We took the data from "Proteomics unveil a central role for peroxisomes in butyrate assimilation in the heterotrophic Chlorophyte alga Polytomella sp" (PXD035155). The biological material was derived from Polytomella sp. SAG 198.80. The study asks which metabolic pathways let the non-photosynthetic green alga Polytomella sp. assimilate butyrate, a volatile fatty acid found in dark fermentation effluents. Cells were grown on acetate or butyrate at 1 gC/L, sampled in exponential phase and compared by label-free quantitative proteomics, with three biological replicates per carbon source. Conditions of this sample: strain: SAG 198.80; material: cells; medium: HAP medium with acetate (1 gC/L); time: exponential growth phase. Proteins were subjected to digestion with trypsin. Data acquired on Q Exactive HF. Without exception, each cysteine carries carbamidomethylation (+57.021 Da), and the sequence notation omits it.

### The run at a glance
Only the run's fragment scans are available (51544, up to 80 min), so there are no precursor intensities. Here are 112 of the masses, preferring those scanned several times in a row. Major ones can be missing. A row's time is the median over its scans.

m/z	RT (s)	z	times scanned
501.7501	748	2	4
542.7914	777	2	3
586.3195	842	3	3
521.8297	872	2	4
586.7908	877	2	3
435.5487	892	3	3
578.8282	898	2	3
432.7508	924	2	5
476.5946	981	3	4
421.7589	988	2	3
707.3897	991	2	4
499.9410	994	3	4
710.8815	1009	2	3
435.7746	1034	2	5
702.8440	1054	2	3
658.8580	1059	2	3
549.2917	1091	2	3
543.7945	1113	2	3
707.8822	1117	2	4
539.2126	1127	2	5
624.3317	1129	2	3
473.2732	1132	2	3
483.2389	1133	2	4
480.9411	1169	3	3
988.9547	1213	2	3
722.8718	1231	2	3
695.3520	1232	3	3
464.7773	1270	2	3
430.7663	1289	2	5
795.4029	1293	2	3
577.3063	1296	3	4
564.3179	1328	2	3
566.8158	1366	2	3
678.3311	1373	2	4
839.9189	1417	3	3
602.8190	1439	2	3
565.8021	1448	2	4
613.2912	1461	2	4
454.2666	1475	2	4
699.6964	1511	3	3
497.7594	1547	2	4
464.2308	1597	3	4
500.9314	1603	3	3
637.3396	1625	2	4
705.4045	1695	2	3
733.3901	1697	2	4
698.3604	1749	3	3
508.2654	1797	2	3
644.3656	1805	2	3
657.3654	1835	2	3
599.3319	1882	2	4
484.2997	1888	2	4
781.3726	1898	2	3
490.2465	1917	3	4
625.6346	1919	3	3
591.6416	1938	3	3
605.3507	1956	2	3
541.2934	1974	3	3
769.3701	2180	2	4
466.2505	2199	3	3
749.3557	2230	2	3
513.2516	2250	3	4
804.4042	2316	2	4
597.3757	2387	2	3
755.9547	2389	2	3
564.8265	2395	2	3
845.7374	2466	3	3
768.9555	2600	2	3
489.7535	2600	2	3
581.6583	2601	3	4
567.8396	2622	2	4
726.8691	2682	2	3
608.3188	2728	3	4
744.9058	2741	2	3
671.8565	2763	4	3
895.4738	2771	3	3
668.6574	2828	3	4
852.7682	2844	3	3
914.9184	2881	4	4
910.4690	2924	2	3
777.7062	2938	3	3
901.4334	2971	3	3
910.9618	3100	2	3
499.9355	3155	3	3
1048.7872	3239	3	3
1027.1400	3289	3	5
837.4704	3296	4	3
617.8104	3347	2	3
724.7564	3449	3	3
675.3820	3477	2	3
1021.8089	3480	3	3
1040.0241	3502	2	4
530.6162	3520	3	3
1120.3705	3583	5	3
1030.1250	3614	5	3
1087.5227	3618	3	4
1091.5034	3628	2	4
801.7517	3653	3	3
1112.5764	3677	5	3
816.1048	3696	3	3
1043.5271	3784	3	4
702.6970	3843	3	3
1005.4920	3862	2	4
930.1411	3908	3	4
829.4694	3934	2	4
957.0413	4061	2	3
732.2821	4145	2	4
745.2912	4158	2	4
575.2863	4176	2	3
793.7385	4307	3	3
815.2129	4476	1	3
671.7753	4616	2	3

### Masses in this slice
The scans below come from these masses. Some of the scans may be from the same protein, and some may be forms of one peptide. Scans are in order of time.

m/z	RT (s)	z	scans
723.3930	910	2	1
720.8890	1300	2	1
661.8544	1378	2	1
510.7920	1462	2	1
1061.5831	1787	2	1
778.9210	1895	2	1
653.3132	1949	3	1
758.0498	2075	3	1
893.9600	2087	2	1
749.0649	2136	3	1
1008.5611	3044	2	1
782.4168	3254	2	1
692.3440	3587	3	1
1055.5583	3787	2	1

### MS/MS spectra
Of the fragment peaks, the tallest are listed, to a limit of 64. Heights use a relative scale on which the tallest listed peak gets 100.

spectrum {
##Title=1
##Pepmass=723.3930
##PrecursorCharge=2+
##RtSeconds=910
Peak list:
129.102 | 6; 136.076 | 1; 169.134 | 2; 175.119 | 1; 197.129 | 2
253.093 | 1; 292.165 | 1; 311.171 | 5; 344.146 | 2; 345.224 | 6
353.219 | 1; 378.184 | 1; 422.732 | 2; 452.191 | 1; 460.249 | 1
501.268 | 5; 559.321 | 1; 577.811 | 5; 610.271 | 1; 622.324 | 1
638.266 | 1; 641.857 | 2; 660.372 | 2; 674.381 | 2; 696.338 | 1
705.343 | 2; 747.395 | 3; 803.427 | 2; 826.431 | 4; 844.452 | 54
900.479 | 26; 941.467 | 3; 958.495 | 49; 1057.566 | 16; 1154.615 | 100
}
ID: YKPVNPSTVDLGR
Probability correct: 99%
Fragment annotation: y(1) at 175.119; y(3) at 345.224; y(4) at 460.249; y(5) at 559.321; y(6) at 660.372; y(7) at 747.395; y(8) at 844.452; y(8)²⁺ at 422.732; y(9) at 958.495; y(10) at 1057.566; y(11) at 1154.615; y(11)²⁺ at 577.811; y(12)²⁺ at 641.857; b(2) at 292.165; y(8)-H2O at 826.431; y(9)-NH3 at 941.467; internal PV-CO at 169.134; internal PV at 197.129; internal PVN at 311.171; Imm-Y at 136.076

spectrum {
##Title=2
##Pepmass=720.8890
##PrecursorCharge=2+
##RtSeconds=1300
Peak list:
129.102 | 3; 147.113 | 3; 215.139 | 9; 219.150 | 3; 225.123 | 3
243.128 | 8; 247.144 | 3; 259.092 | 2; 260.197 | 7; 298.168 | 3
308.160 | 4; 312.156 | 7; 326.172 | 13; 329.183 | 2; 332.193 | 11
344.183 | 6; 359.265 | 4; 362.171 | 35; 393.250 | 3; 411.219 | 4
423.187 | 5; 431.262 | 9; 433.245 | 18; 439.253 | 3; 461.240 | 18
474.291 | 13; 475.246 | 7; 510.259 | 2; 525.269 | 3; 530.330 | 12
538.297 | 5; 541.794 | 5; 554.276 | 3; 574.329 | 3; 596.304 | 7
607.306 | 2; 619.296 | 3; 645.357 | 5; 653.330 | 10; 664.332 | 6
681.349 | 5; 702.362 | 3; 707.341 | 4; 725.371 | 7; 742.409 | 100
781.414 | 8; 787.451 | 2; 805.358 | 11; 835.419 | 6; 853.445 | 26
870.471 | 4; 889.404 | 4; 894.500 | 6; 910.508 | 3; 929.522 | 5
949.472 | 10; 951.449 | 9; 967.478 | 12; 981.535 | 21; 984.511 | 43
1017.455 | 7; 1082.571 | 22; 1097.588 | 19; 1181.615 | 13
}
ID: ELTLNQPDVVNAK
Probability correct: 99%
Fragment annotation: y(1) at 147.113; y(3) at 332.193; y(4) at 431.262; y(5) at 530.330; y(6) at 645.357; y(7) at 742.409; y(8) at 870.471; y(9) at 984.511; y(10) at 1097.588; b(3) at 344.183; y(1)-H2O at 129.102; y(8)-NH3 at 853.445; y(9)-NH3 at 967.478; y(11)-NH3 at 1181.615; b(2)-H2O at 225.123; b(3)-H2O at 326.172; b(4)-H2O at 439.253; a(2) at 215.139; internal PDV at 312.156; internal TLN at 329.183; internal PDVVN at 525.269; internal PDVVNA at 596.304

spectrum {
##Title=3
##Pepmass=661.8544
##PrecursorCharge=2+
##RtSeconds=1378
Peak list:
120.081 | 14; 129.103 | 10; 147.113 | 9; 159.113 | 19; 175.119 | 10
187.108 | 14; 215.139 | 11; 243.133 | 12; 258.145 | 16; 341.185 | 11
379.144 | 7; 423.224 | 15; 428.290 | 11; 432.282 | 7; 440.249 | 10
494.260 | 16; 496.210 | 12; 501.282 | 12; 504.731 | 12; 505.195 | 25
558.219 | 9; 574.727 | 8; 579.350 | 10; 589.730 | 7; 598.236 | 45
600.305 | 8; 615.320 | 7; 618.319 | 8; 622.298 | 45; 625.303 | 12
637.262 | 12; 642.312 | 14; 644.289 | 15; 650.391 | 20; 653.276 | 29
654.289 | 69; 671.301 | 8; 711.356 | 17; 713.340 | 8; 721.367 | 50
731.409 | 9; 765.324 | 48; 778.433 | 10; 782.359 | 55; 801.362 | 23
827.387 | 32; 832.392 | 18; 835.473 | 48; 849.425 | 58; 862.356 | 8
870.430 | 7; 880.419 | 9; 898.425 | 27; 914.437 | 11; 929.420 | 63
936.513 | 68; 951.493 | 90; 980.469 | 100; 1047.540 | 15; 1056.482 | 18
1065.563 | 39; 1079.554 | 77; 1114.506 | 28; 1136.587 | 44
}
ID: SVAETGQAFLTAK
Probability correct: 99%
Fragment annotation: y(1) at 147.113; y(4) at 432.282; y(5) at 579.350; y(6) at 650.391; y(7) at 778.433; y(8) at 835.473; y(9) at 936.513; y(10) at 1065.563; y(11) at 1136.587; b(2) at 187.108; b(3) at 258.145; y(1)-H2O at 129.103; y(10)-H2O at 1047.540; a(2) at 159.113; Imm-F at 120.081
Probably mixed in: ASPDKVSDAGGAFQCAFEK (3+, m/z 662.31): y(3) at 423.224; y(4) at 494.260; y(5) at 654.289; y(7) at 929.420; y(10) at 1114.506

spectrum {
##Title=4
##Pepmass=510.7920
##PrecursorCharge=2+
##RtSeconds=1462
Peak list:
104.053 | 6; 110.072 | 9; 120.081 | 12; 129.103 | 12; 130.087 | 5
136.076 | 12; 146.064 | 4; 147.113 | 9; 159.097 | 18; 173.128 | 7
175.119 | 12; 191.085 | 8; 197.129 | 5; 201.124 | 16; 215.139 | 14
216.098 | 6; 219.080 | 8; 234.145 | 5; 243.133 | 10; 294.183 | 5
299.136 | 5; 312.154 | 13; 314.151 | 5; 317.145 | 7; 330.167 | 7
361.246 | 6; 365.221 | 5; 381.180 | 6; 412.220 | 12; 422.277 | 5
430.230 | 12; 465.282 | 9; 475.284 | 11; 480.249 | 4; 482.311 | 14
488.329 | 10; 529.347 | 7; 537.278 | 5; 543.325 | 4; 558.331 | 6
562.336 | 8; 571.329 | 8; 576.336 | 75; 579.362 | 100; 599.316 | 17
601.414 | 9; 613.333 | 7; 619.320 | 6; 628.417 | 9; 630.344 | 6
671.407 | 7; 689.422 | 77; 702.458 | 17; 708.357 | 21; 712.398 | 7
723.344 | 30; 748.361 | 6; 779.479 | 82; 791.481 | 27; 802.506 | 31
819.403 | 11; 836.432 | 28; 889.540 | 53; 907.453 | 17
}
ID: MSIITNTLK
Probability correct: 99%
Fragment annotation: y(1) at 147.113; y(3) at 361.246; y(4) at 475.284; y(5) at 576.336; y(6) at 689.422; y(7) at 802.506; y(8) at 889.540; b(2) at 219.080; y(1)-H2O at 129.103; y(1)-NH3 at 130.087; y(5)-H2O at 558.331; y(6)-H2O at 671.407; b(3)-H2O at 314.151; a(2) at 191.085; internal TNT-H2O at 299.136; internal TNT at 317.145; internal ITNT at 430.230; Imm-M at 104.053
Probably mixed in: IESLPPPLR (2+, m/z 511.31): y(1) at 175.119; b(2) at 243.133; b(3) at 330.167; y(4) at 482.311; y(5) at 579.362; y(7) at 779.479

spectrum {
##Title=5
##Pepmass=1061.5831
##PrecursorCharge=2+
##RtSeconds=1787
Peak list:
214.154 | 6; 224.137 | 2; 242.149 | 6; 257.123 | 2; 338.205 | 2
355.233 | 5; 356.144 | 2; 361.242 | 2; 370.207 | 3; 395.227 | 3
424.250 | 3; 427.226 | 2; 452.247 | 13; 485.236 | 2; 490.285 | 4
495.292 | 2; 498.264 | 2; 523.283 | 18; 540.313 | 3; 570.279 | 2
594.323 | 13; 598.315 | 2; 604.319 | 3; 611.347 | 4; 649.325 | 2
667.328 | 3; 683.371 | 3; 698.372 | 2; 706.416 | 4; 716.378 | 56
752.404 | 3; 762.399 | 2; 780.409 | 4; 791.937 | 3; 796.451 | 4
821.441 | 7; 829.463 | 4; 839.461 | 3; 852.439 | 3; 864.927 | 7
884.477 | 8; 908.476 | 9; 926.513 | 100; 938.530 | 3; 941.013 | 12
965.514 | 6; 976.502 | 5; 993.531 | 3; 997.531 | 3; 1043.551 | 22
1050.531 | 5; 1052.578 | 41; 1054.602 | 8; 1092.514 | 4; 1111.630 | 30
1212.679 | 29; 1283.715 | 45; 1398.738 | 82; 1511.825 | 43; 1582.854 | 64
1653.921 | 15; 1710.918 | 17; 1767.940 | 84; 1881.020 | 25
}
ID: no peptide assigned

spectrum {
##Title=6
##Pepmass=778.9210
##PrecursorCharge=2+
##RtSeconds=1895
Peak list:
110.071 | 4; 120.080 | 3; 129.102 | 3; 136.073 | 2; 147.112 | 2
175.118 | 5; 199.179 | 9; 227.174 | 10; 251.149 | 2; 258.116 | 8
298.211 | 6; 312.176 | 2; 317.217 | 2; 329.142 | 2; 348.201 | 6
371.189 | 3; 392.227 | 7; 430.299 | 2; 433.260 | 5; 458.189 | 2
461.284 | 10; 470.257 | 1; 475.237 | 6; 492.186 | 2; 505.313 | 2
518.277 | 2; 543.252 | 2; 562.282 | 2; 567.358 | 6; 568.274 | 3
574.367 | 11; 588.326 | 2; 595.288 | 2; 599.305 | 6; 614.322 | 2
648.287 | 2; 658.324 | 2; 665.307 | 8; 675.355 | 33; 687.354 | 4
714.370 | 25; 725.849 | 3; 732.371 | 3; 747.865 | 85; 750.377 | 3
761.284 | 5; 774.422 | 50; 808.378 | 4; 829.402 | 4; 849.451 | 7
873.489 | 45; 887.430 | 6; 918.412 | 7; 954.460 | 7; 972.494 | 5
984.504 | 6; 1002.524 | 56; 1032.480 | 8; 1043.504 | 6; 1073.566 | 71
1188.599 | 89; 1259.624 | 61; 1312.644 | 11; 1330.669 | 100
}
ID: LLAADAEVVSLYHR
Probability correct: 99%
Fragment annotation: y(1) at 175.118; y(2) at 312.176; y(3) at 475.237; y(4) at 588.326; y(5) at 675.355; y(6) at 774.422; y(7) at 873.489; y(8) at 1002.524; y(9) at 1073.566; y(10) at 1188.599; y(11) at 1259.624; y(12) at 1330.669; b(2) at 227.174; b(3) at 298.211; y(5)-NH3 at 658.324; y(12)-H2O at 1312.644; a(2) at 199.179; internal AADA at 329.142; internal LAAD at 371.189; Imm-H at 110.071; Imm-Y at 136.073

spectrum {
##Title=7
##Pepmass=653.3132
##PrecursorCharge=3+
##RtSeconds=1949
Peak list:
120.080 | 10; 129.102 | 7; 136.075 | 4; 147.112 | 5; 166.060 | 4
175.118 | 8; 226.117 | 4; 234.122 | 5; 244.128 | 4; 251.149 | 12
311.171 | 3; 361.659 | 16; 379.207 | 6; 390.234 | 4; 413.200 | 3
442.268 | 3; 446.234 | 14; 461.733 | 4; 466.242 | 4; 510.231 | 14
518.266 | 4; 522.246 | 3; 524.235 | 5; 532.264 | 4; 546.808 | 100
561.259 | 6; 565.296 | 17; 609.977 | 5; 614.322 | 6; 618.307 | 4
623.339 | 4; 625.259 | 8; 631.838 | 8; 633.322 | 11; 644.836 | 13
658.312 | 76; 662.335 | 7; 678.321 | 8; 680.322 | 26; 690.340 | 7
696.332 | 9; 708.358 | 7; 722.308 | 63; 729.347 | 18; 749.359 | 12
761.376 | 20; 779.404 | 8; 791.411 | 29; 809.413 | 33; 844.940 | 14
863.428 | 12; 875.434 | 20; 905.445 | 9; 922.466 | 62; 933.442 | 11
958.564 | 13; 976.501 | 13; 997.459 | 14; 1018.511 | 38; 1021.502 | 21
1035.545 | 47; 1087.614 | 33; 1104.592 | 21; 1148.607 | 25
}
ID: FKDEIGALSGFAPDSTM[+15.9949]R
Probability correct: 99%
Fragment annotation: y(1) at 175.118; y(4) at 510.231; y(5) at 625.259; y(6) at 722.308; y(6)²⁺ at 361.659; b(5) at 633.322; b(6) at 690.340; b(7) at 761.376; b(10) at 1018.511; y(4)-CH4SO at 446.234; y(5)-CH4SO at 561.259; y(6)-CH4SO at 658.312; y(7)-CH4SO at 729.347; y(9)-CH4SO at 933.442; Imm-F at 120.080
Probably mixed in: IHQSITEILNKDFEAAK (3+, m/z 653.01): y(1) at 147.112; b(2) at 251.149; b(3) at 379.207; b(4) at 466.242; y(5) at 565.296; y(6) at 680.322; b(7) at 809.413; y(9) at 1035.545

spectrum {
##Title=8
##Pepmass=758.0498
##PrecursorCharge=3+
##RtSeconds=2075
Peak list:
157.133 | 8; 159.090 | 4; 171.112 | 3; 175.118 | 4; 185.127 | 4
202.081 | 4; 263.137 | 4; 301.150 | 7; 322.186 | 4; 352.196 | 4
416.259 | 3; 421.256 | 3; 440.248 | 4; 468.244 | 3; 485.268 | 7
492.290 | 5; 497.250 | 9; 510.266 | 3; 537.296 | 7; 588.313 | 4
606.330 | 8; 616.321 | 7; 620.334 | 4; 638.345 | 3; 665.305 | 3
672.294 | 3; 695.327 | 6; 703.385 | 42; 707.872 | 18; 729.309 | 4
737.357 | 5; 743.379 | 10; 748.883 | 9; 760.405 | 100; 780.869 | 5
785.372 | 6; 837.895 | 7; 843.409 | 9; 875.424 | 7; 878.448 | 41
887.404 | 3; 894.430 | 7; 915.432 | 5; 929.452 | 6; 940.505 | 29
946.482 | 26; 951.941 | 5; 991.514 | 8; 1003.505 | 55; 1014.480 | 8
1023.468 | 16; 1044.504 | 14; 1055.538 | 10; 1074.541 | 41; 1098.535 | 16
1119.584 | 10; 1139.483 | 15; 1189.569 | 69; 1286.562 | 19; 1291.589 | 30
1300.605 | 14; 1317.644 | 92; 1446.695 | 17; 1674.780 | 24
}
ID: AISNVINNKEDAGWGPNAVFR
Probability correct: 99%
Fragment annotation: y(1) at 175.118; y(2) at 322.186; y(3) at 421.256; y(4) at 492.290; y(5) at 606.330; y(6) at 703.385; y(6)²⁺ at 352.196; y(7) at 760.405; y(8) at 946.482; y(9) at 1003.505; y(10) at 1074.541; y(11) at 1189.569; y(13) at 1446.695; y(14)²⁺ at 780.869; y(15) at 1674.780; y(15)²⁺ at 837.895; y(16)²⁺ at 894.430; y(19)²⁺ at 1044.504; b(2) at 185.127; b(5) at 485.268; b(15)²⁺ at 785.372; y(7)-NH3 at 743.379; y(8)-NH3 at 929.452; y(12)-H2O at 1300.605; b(5)-NH3 at 468.244; a(2) at 157.133; internal AV at 171.112; internal SN at 202.081; internal SNV at 301.150; Imm-W at 159.090

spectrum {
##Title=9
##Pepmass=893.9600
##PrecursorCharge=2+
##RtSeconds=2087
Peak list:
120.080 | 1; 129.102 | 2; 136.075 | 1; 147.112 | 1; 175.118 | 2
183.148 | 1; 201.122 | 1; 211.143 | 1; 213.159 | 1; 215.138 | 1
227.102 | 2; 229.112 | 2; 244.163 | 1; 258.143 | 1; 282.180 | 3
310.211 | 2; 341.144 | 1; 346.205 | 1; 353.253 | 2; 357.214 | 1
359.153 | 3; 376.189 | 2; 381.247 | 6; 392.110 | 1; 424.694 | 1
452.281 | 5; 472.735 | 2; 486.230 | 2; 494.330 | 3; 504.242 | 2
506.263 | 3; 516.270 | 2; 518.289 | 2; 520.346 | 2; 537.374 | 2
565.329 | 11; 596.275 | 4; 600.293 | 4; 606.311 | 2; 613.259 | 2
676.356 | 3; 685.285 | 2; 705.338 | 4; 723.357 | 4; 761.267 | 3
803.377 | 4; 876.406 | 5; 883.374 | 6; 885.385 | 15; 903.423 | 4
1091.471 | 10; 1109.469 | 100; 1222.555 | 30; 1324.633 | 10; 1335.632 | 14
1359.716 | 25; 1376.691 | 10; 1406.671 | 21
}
ID: APIVALLPECGTSETTK
Probability correct: 99%
Fragment annotation: y(1) at 147.112; y(7) at 723.357; y(8) at 883.374; y(10) at 1109.469; y(11) at 1222.555; y(12) at 1335.632; y(13) at 1406.671; b(3) at 282.180; b(4) at 381.247; b(5) at 452.281; y(1)-H2O at 129.102; y(7)-H2O at 705.338; y(10)-H2O at 1091.471; a(4) at 353.253; internal PI-CO at 183.148; internal PI at 211.143; internal IV at 213.159; internal PE at 227.102; internal PIV at 310.211; internal PIVAL at 494.330

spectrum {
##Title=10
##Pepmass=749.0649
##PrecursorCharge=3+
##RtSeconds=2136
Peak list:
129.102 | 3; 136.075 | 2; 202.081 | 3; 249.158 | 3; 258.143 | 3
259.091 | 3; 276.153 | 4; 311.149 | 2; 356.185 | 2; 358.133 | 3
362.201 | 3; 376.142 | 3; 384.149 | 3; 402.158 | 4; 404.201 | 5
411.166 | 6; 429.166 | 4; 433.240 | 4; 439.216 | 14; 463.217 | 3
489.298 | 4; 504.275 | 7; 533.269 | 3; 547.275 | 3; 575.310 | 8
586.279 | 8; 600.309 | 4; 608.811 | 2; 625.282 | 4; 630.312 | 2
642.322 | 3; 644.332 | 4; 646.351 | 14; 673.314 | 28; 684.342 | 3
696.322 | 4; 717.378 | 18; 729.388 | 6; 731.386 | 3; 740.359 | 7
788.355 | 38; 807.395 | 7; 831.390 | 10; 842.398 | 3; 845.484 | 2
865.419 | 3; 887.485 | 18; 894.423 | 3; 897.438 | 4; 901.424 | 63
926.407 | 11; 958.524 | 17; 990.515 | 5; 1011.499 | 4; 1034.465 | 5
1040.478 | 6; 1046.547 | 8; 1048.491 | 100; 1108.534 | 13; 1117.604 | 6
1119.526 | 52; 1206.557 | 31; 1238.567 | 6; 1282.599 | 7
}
ID: IYAQAVTLGANNAAVAAAAAAQSK
Probability correct: 90%
Fragment annotation: y(3) at 362.201; y(4) at 433.240; y(5) at 504.275; y(6) at 575.310; y(8) at 717.378; y(10) at 887.485; y(11) at 958.524; b(6) at 646.351; y(1)-H2O at 129.102; y(16)-H2O²⁺ at 684.342; b(7)-H2O at 729.388; a(2) at 249.158; Imm-Y at 136.075
Probably mixed in: SSNSAFLDSFYEK (2+, m/z 747.84): y(2) at 276.153; b(4) at 376.142; y(3) at 439.216; y(4) at 586.279; y(5) at 673.314; y(7) at 901.424; y(8) at 1048.491; y(9) at 1119.526; y(10) at 1206.557

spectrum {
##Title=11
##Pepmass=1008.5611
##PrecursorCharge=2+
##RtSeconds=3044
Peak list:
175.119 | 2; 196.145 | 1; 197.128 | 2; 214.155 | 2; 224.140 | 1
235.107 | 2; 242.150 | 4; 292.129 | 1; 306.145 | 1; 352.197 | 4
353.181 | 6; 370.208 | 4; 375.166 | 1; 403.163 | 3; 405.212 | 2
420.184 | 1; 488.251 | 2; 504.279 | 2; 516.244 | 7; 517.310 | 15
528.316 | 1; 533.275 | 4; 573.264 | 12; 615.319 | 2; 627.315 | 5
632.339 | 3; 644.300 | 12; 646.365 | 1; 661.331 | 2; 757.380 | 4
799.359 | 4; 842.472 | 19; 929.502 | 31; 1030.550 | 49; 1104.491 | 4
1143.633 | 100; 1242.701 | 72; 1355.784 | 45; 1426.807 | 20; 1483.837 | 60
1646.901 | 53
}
ID: QIQYGALVLTSPLDQTLR
Probability correct: 99%
Fragment annotation: y(1) at 175.119; y(4) at 517.310; y(5) at 632.339; y(7) at 842.472; y(8) at 929.502; y(9) at 1030.550; y(10) at 1143.633; y(11) at 1242.701; y(12) at 1355.784; y(14) at 1483.837; y(15) at 1646.901; b(2) at 242.150; b(3) at 370.208; b(4) at 533.275; b(6) at 661.331; b(2)-H2O at 224.140; b(3)-H2O at 352.197; b(3)-NH3 at 353.181; b(4)-NH3 at 516.244; b(5)-NH3 at 573.264; b(6)-NH3 at 644.300; b(7)-NH3 at 757.380; a(2) at 214.155; internal QY at 292.129; internal IQY at 405.212; internal QYGA at 420.184

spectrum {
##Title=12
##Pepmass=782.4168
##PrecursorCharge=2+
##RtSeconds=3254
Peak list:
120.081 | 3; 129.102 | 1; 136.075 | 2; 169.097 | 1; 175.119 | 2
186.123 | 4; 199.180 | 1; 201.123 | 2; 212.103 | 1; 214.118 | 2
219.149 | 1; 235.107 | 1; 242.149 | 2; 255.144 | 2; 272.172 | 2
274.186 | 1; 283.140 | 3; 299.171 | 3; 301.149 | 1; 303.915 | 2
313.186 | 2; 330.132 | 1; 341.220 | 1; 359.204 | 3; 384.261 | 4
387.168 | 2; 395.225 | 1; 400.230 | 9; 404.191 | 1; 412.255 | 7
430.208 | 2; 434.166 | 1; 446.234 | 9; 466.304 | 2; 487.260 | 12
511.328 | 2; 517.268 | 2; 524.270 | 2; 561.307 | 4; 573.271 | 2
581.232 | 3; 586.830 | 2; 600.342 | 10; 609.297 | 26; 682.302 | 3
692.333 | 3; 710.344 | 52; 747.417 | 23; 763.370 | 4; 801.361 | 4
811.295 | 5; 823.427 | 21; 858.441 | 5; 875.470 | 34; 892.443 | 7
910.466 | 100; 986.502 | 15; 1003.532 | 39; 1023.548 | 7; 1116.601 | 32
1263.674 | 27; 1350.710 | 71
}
ID: NVSFLQQFLSPAGR
Probability correct: 99%
Fragment annotation: y(1) at 175.119; y(4) at 400.230; y(5) at 487.260; y(6) at 600.342; y(7) at 747.417; y(8) at 875.470; y(9) at 1003.532; y(10) at 1116.601; y(11) at 1263.674; y(12) at 1350.710; b(2) at 214.118; b(3) at 301.149; b(5) at 561.307; y(8)-NH3 at 858.441; y(9)-NH3 at 986.502; b(3)-H2O at 283.140; b(4)-H2O at 430.208; a(2) at 186.123; internal PA at 169.097; internal LS at 201.123; internal SF at 235.107; internal LQ at 242.149; internal QQF at 404.191; Imm-F at 120.081

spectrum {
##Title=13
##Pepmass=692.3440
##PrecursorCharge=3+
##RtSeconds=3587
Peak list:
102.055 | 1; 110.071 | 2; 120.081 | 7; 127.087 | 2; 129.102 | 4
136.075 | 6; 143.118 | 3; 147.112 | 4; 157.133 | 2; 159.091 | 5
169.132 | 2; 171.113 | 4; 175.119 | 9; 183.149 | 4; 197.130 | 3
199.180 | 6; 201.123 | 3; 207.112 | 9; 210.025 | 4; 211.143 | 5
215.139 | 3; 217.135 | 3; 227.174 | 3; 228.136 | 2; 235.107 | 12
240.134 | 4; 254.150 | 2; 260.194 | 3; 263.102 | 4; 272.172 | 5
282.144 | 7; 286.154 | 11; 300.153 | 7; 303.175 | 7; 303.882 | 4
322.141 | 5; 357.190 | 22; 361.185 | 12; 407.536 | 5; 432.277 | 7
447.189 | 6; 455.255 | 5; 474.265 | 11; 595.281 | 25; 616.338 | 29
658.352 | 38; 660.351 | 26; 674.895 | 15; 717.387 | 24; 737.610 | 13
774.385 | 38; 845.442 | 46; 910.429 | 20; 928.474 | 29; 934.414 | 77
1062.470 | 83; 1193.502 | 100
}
ID: VWAIPTTLMQCNWLGER
Probability correct: 99%
Fragment annotation: y(1) at 175.119; y(3) at 361.185; y(4) at 474.265; y(5) at 660.351; y(6) at 774.385; y(7) at 934.414; y(8) at 1062.470; y(9) at 1193.502; b(2) at 286.154; b(3) at 357.190; internal LG-CO at 143.118; internal LG at 171.113; internal IP-CO at 183.149; internal IP at 211.143; internal TL at 215.139; internal PTT-H2O at 282.144; internal PTT at 300.153; Imm-E at 102.055; Imm-W at 159.091

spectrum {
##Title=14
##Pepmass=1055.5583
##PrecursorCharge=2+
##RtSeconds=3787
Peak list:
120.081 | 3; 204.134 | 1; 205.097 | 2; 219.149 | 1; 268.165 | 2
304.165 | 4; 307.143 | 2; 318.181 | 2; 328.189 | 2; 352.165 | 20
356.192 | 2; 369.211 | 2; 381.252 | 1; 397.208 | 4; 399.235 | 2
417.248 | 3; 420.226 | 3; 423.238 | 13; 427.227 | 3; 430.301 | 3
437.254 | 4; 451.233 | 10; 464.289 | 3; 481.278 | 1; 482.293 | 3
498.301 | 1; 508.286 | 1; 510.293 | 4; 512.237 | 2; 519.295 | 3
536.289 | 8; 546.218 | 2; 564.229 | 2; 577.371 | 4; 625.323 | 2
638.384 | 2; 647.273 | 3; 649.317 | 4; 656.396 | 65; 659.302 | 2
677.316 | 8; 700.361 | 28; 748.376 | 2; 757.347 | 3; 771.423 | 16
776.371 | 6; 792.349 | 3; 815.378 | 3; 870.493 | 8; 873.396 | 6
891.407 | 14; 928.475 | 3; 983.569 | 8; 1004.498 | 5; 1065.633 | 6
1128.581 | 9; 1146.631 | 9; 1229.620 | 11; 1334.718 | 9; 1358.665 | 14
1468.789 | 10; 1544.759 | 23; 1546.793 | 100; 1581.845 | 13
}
ID: FGFVIPDSTYLVDPEGLIK
Probability correct: 99%
Fragment annotation: y(4) at 430.301; y(6) at 656.396; y(7) at 771.423; y(8) at 870.493; y(9) at 983.569; y(10) at 1146.631; y(12) at 1334.718; y(14) at 1546.793; b(2) at 205.097; b(3) at 352.165; b(4) at 451.233; y(6)-H2O at 638.384; a(4) at 423.238; internal GFV at 304.165; internal PEGL at 397.208; internal GFVI at 417.248; internal PEGLI at 510.293; internal PDSTY at 564.229; internal PDSTYL at 677.316; Imm-F at 120.081

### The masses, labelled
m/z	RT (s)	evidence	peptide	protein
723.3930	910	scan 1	YKPVNPSTVDLGR	Amine oxidase domain-containing protein (A0A7S0UXR5)
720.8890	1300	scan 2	ELTLNQPDVVNAK	Amine oxidase domain-containing protein (A0A7S0UXR5)
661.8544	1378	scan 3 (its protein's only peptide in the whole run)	SVAETGQAFLTAK	Cytochrome b561 domain-containing protein (A0A7S0YMP3) (rests on one peptide)
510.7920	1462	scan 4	MSIITNTLK	ZN622/Rei1/Reh1 zinc finger C2H2-type domain-containing protein (A0A7S0UW75)
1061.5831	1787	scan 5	unlabelled	-
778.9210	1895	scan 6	LLAADAEVVSLYHR	Amine oxidase domain-containing protein (A0A7S0UXR5)
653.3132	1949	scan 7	FKDEIGALSGFAPDSTM[+15.9949]R	Uncharacterized protein (A0A7S0V736)
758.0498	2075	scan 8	AISNVINNKEDAGWGPNAVFR	Amine oxidase domain-containing protein (A0A7S0UXR5)
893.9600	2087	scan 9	APIVALLPECGTSETTK	Uncharacterized protein (A0A7S0V736)
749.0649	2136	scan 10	IYAQAVTLGANNAAVAAAAAAQSK	ZN622/Rei1/Reh1 zinc finger C2H2-type domain-containing protein (A0A7S0UW75)
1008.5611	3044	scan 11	QIQYGALVLTSPLDQTLR	Amine oxidase domain-containing protein (A0A7S0UXR5)
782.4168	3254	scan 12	NVSFLQQFLSPAGR	Small ribosomal subunit protein bS18c (A0A7S0YAM9)
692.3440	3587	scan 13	VWAIPTTLMQCNWLGER	Amine oxidase domain-containing protein (A0A7S0UXR5)
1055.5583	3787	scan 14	FGFVIPDSTYLVDPEGLIK	ZN622/Rei1/Reh1 zinc finger C2H2-type domain-containing protein (A0A7S0UW75)

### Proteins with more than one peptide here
- Scans 1, 2, 6, 8, 11 and 13: 6 peptides of Amine oxidase domain-containing protein (PPAR00522_LOCUS11308, A0A7S0UXR5, Polytomella parva). These scans cover residues 163-179, 188-208, 254-271, 370-382, 402-415 and 480-492 of its 508 residues.
- Scans 4, 10 and 14: 3 peptides of ZN622/Rei1/Reh1 zinc finger C2H2-type domain-containing protein (PPAR00522_LOCUS10025, A0A7S0UW75, Polytomella parva). These scans cover residues 291-309, 441-464 and 484-492 of its 500 residues.
- Scans 7 and 9: 2 peptides of Uncharacterized protein (PPAR00522_LOCUS15655, A0A7S0V736, Polytomella parva). These scans cover residues 302-318 and 475-492 of its 594 residues.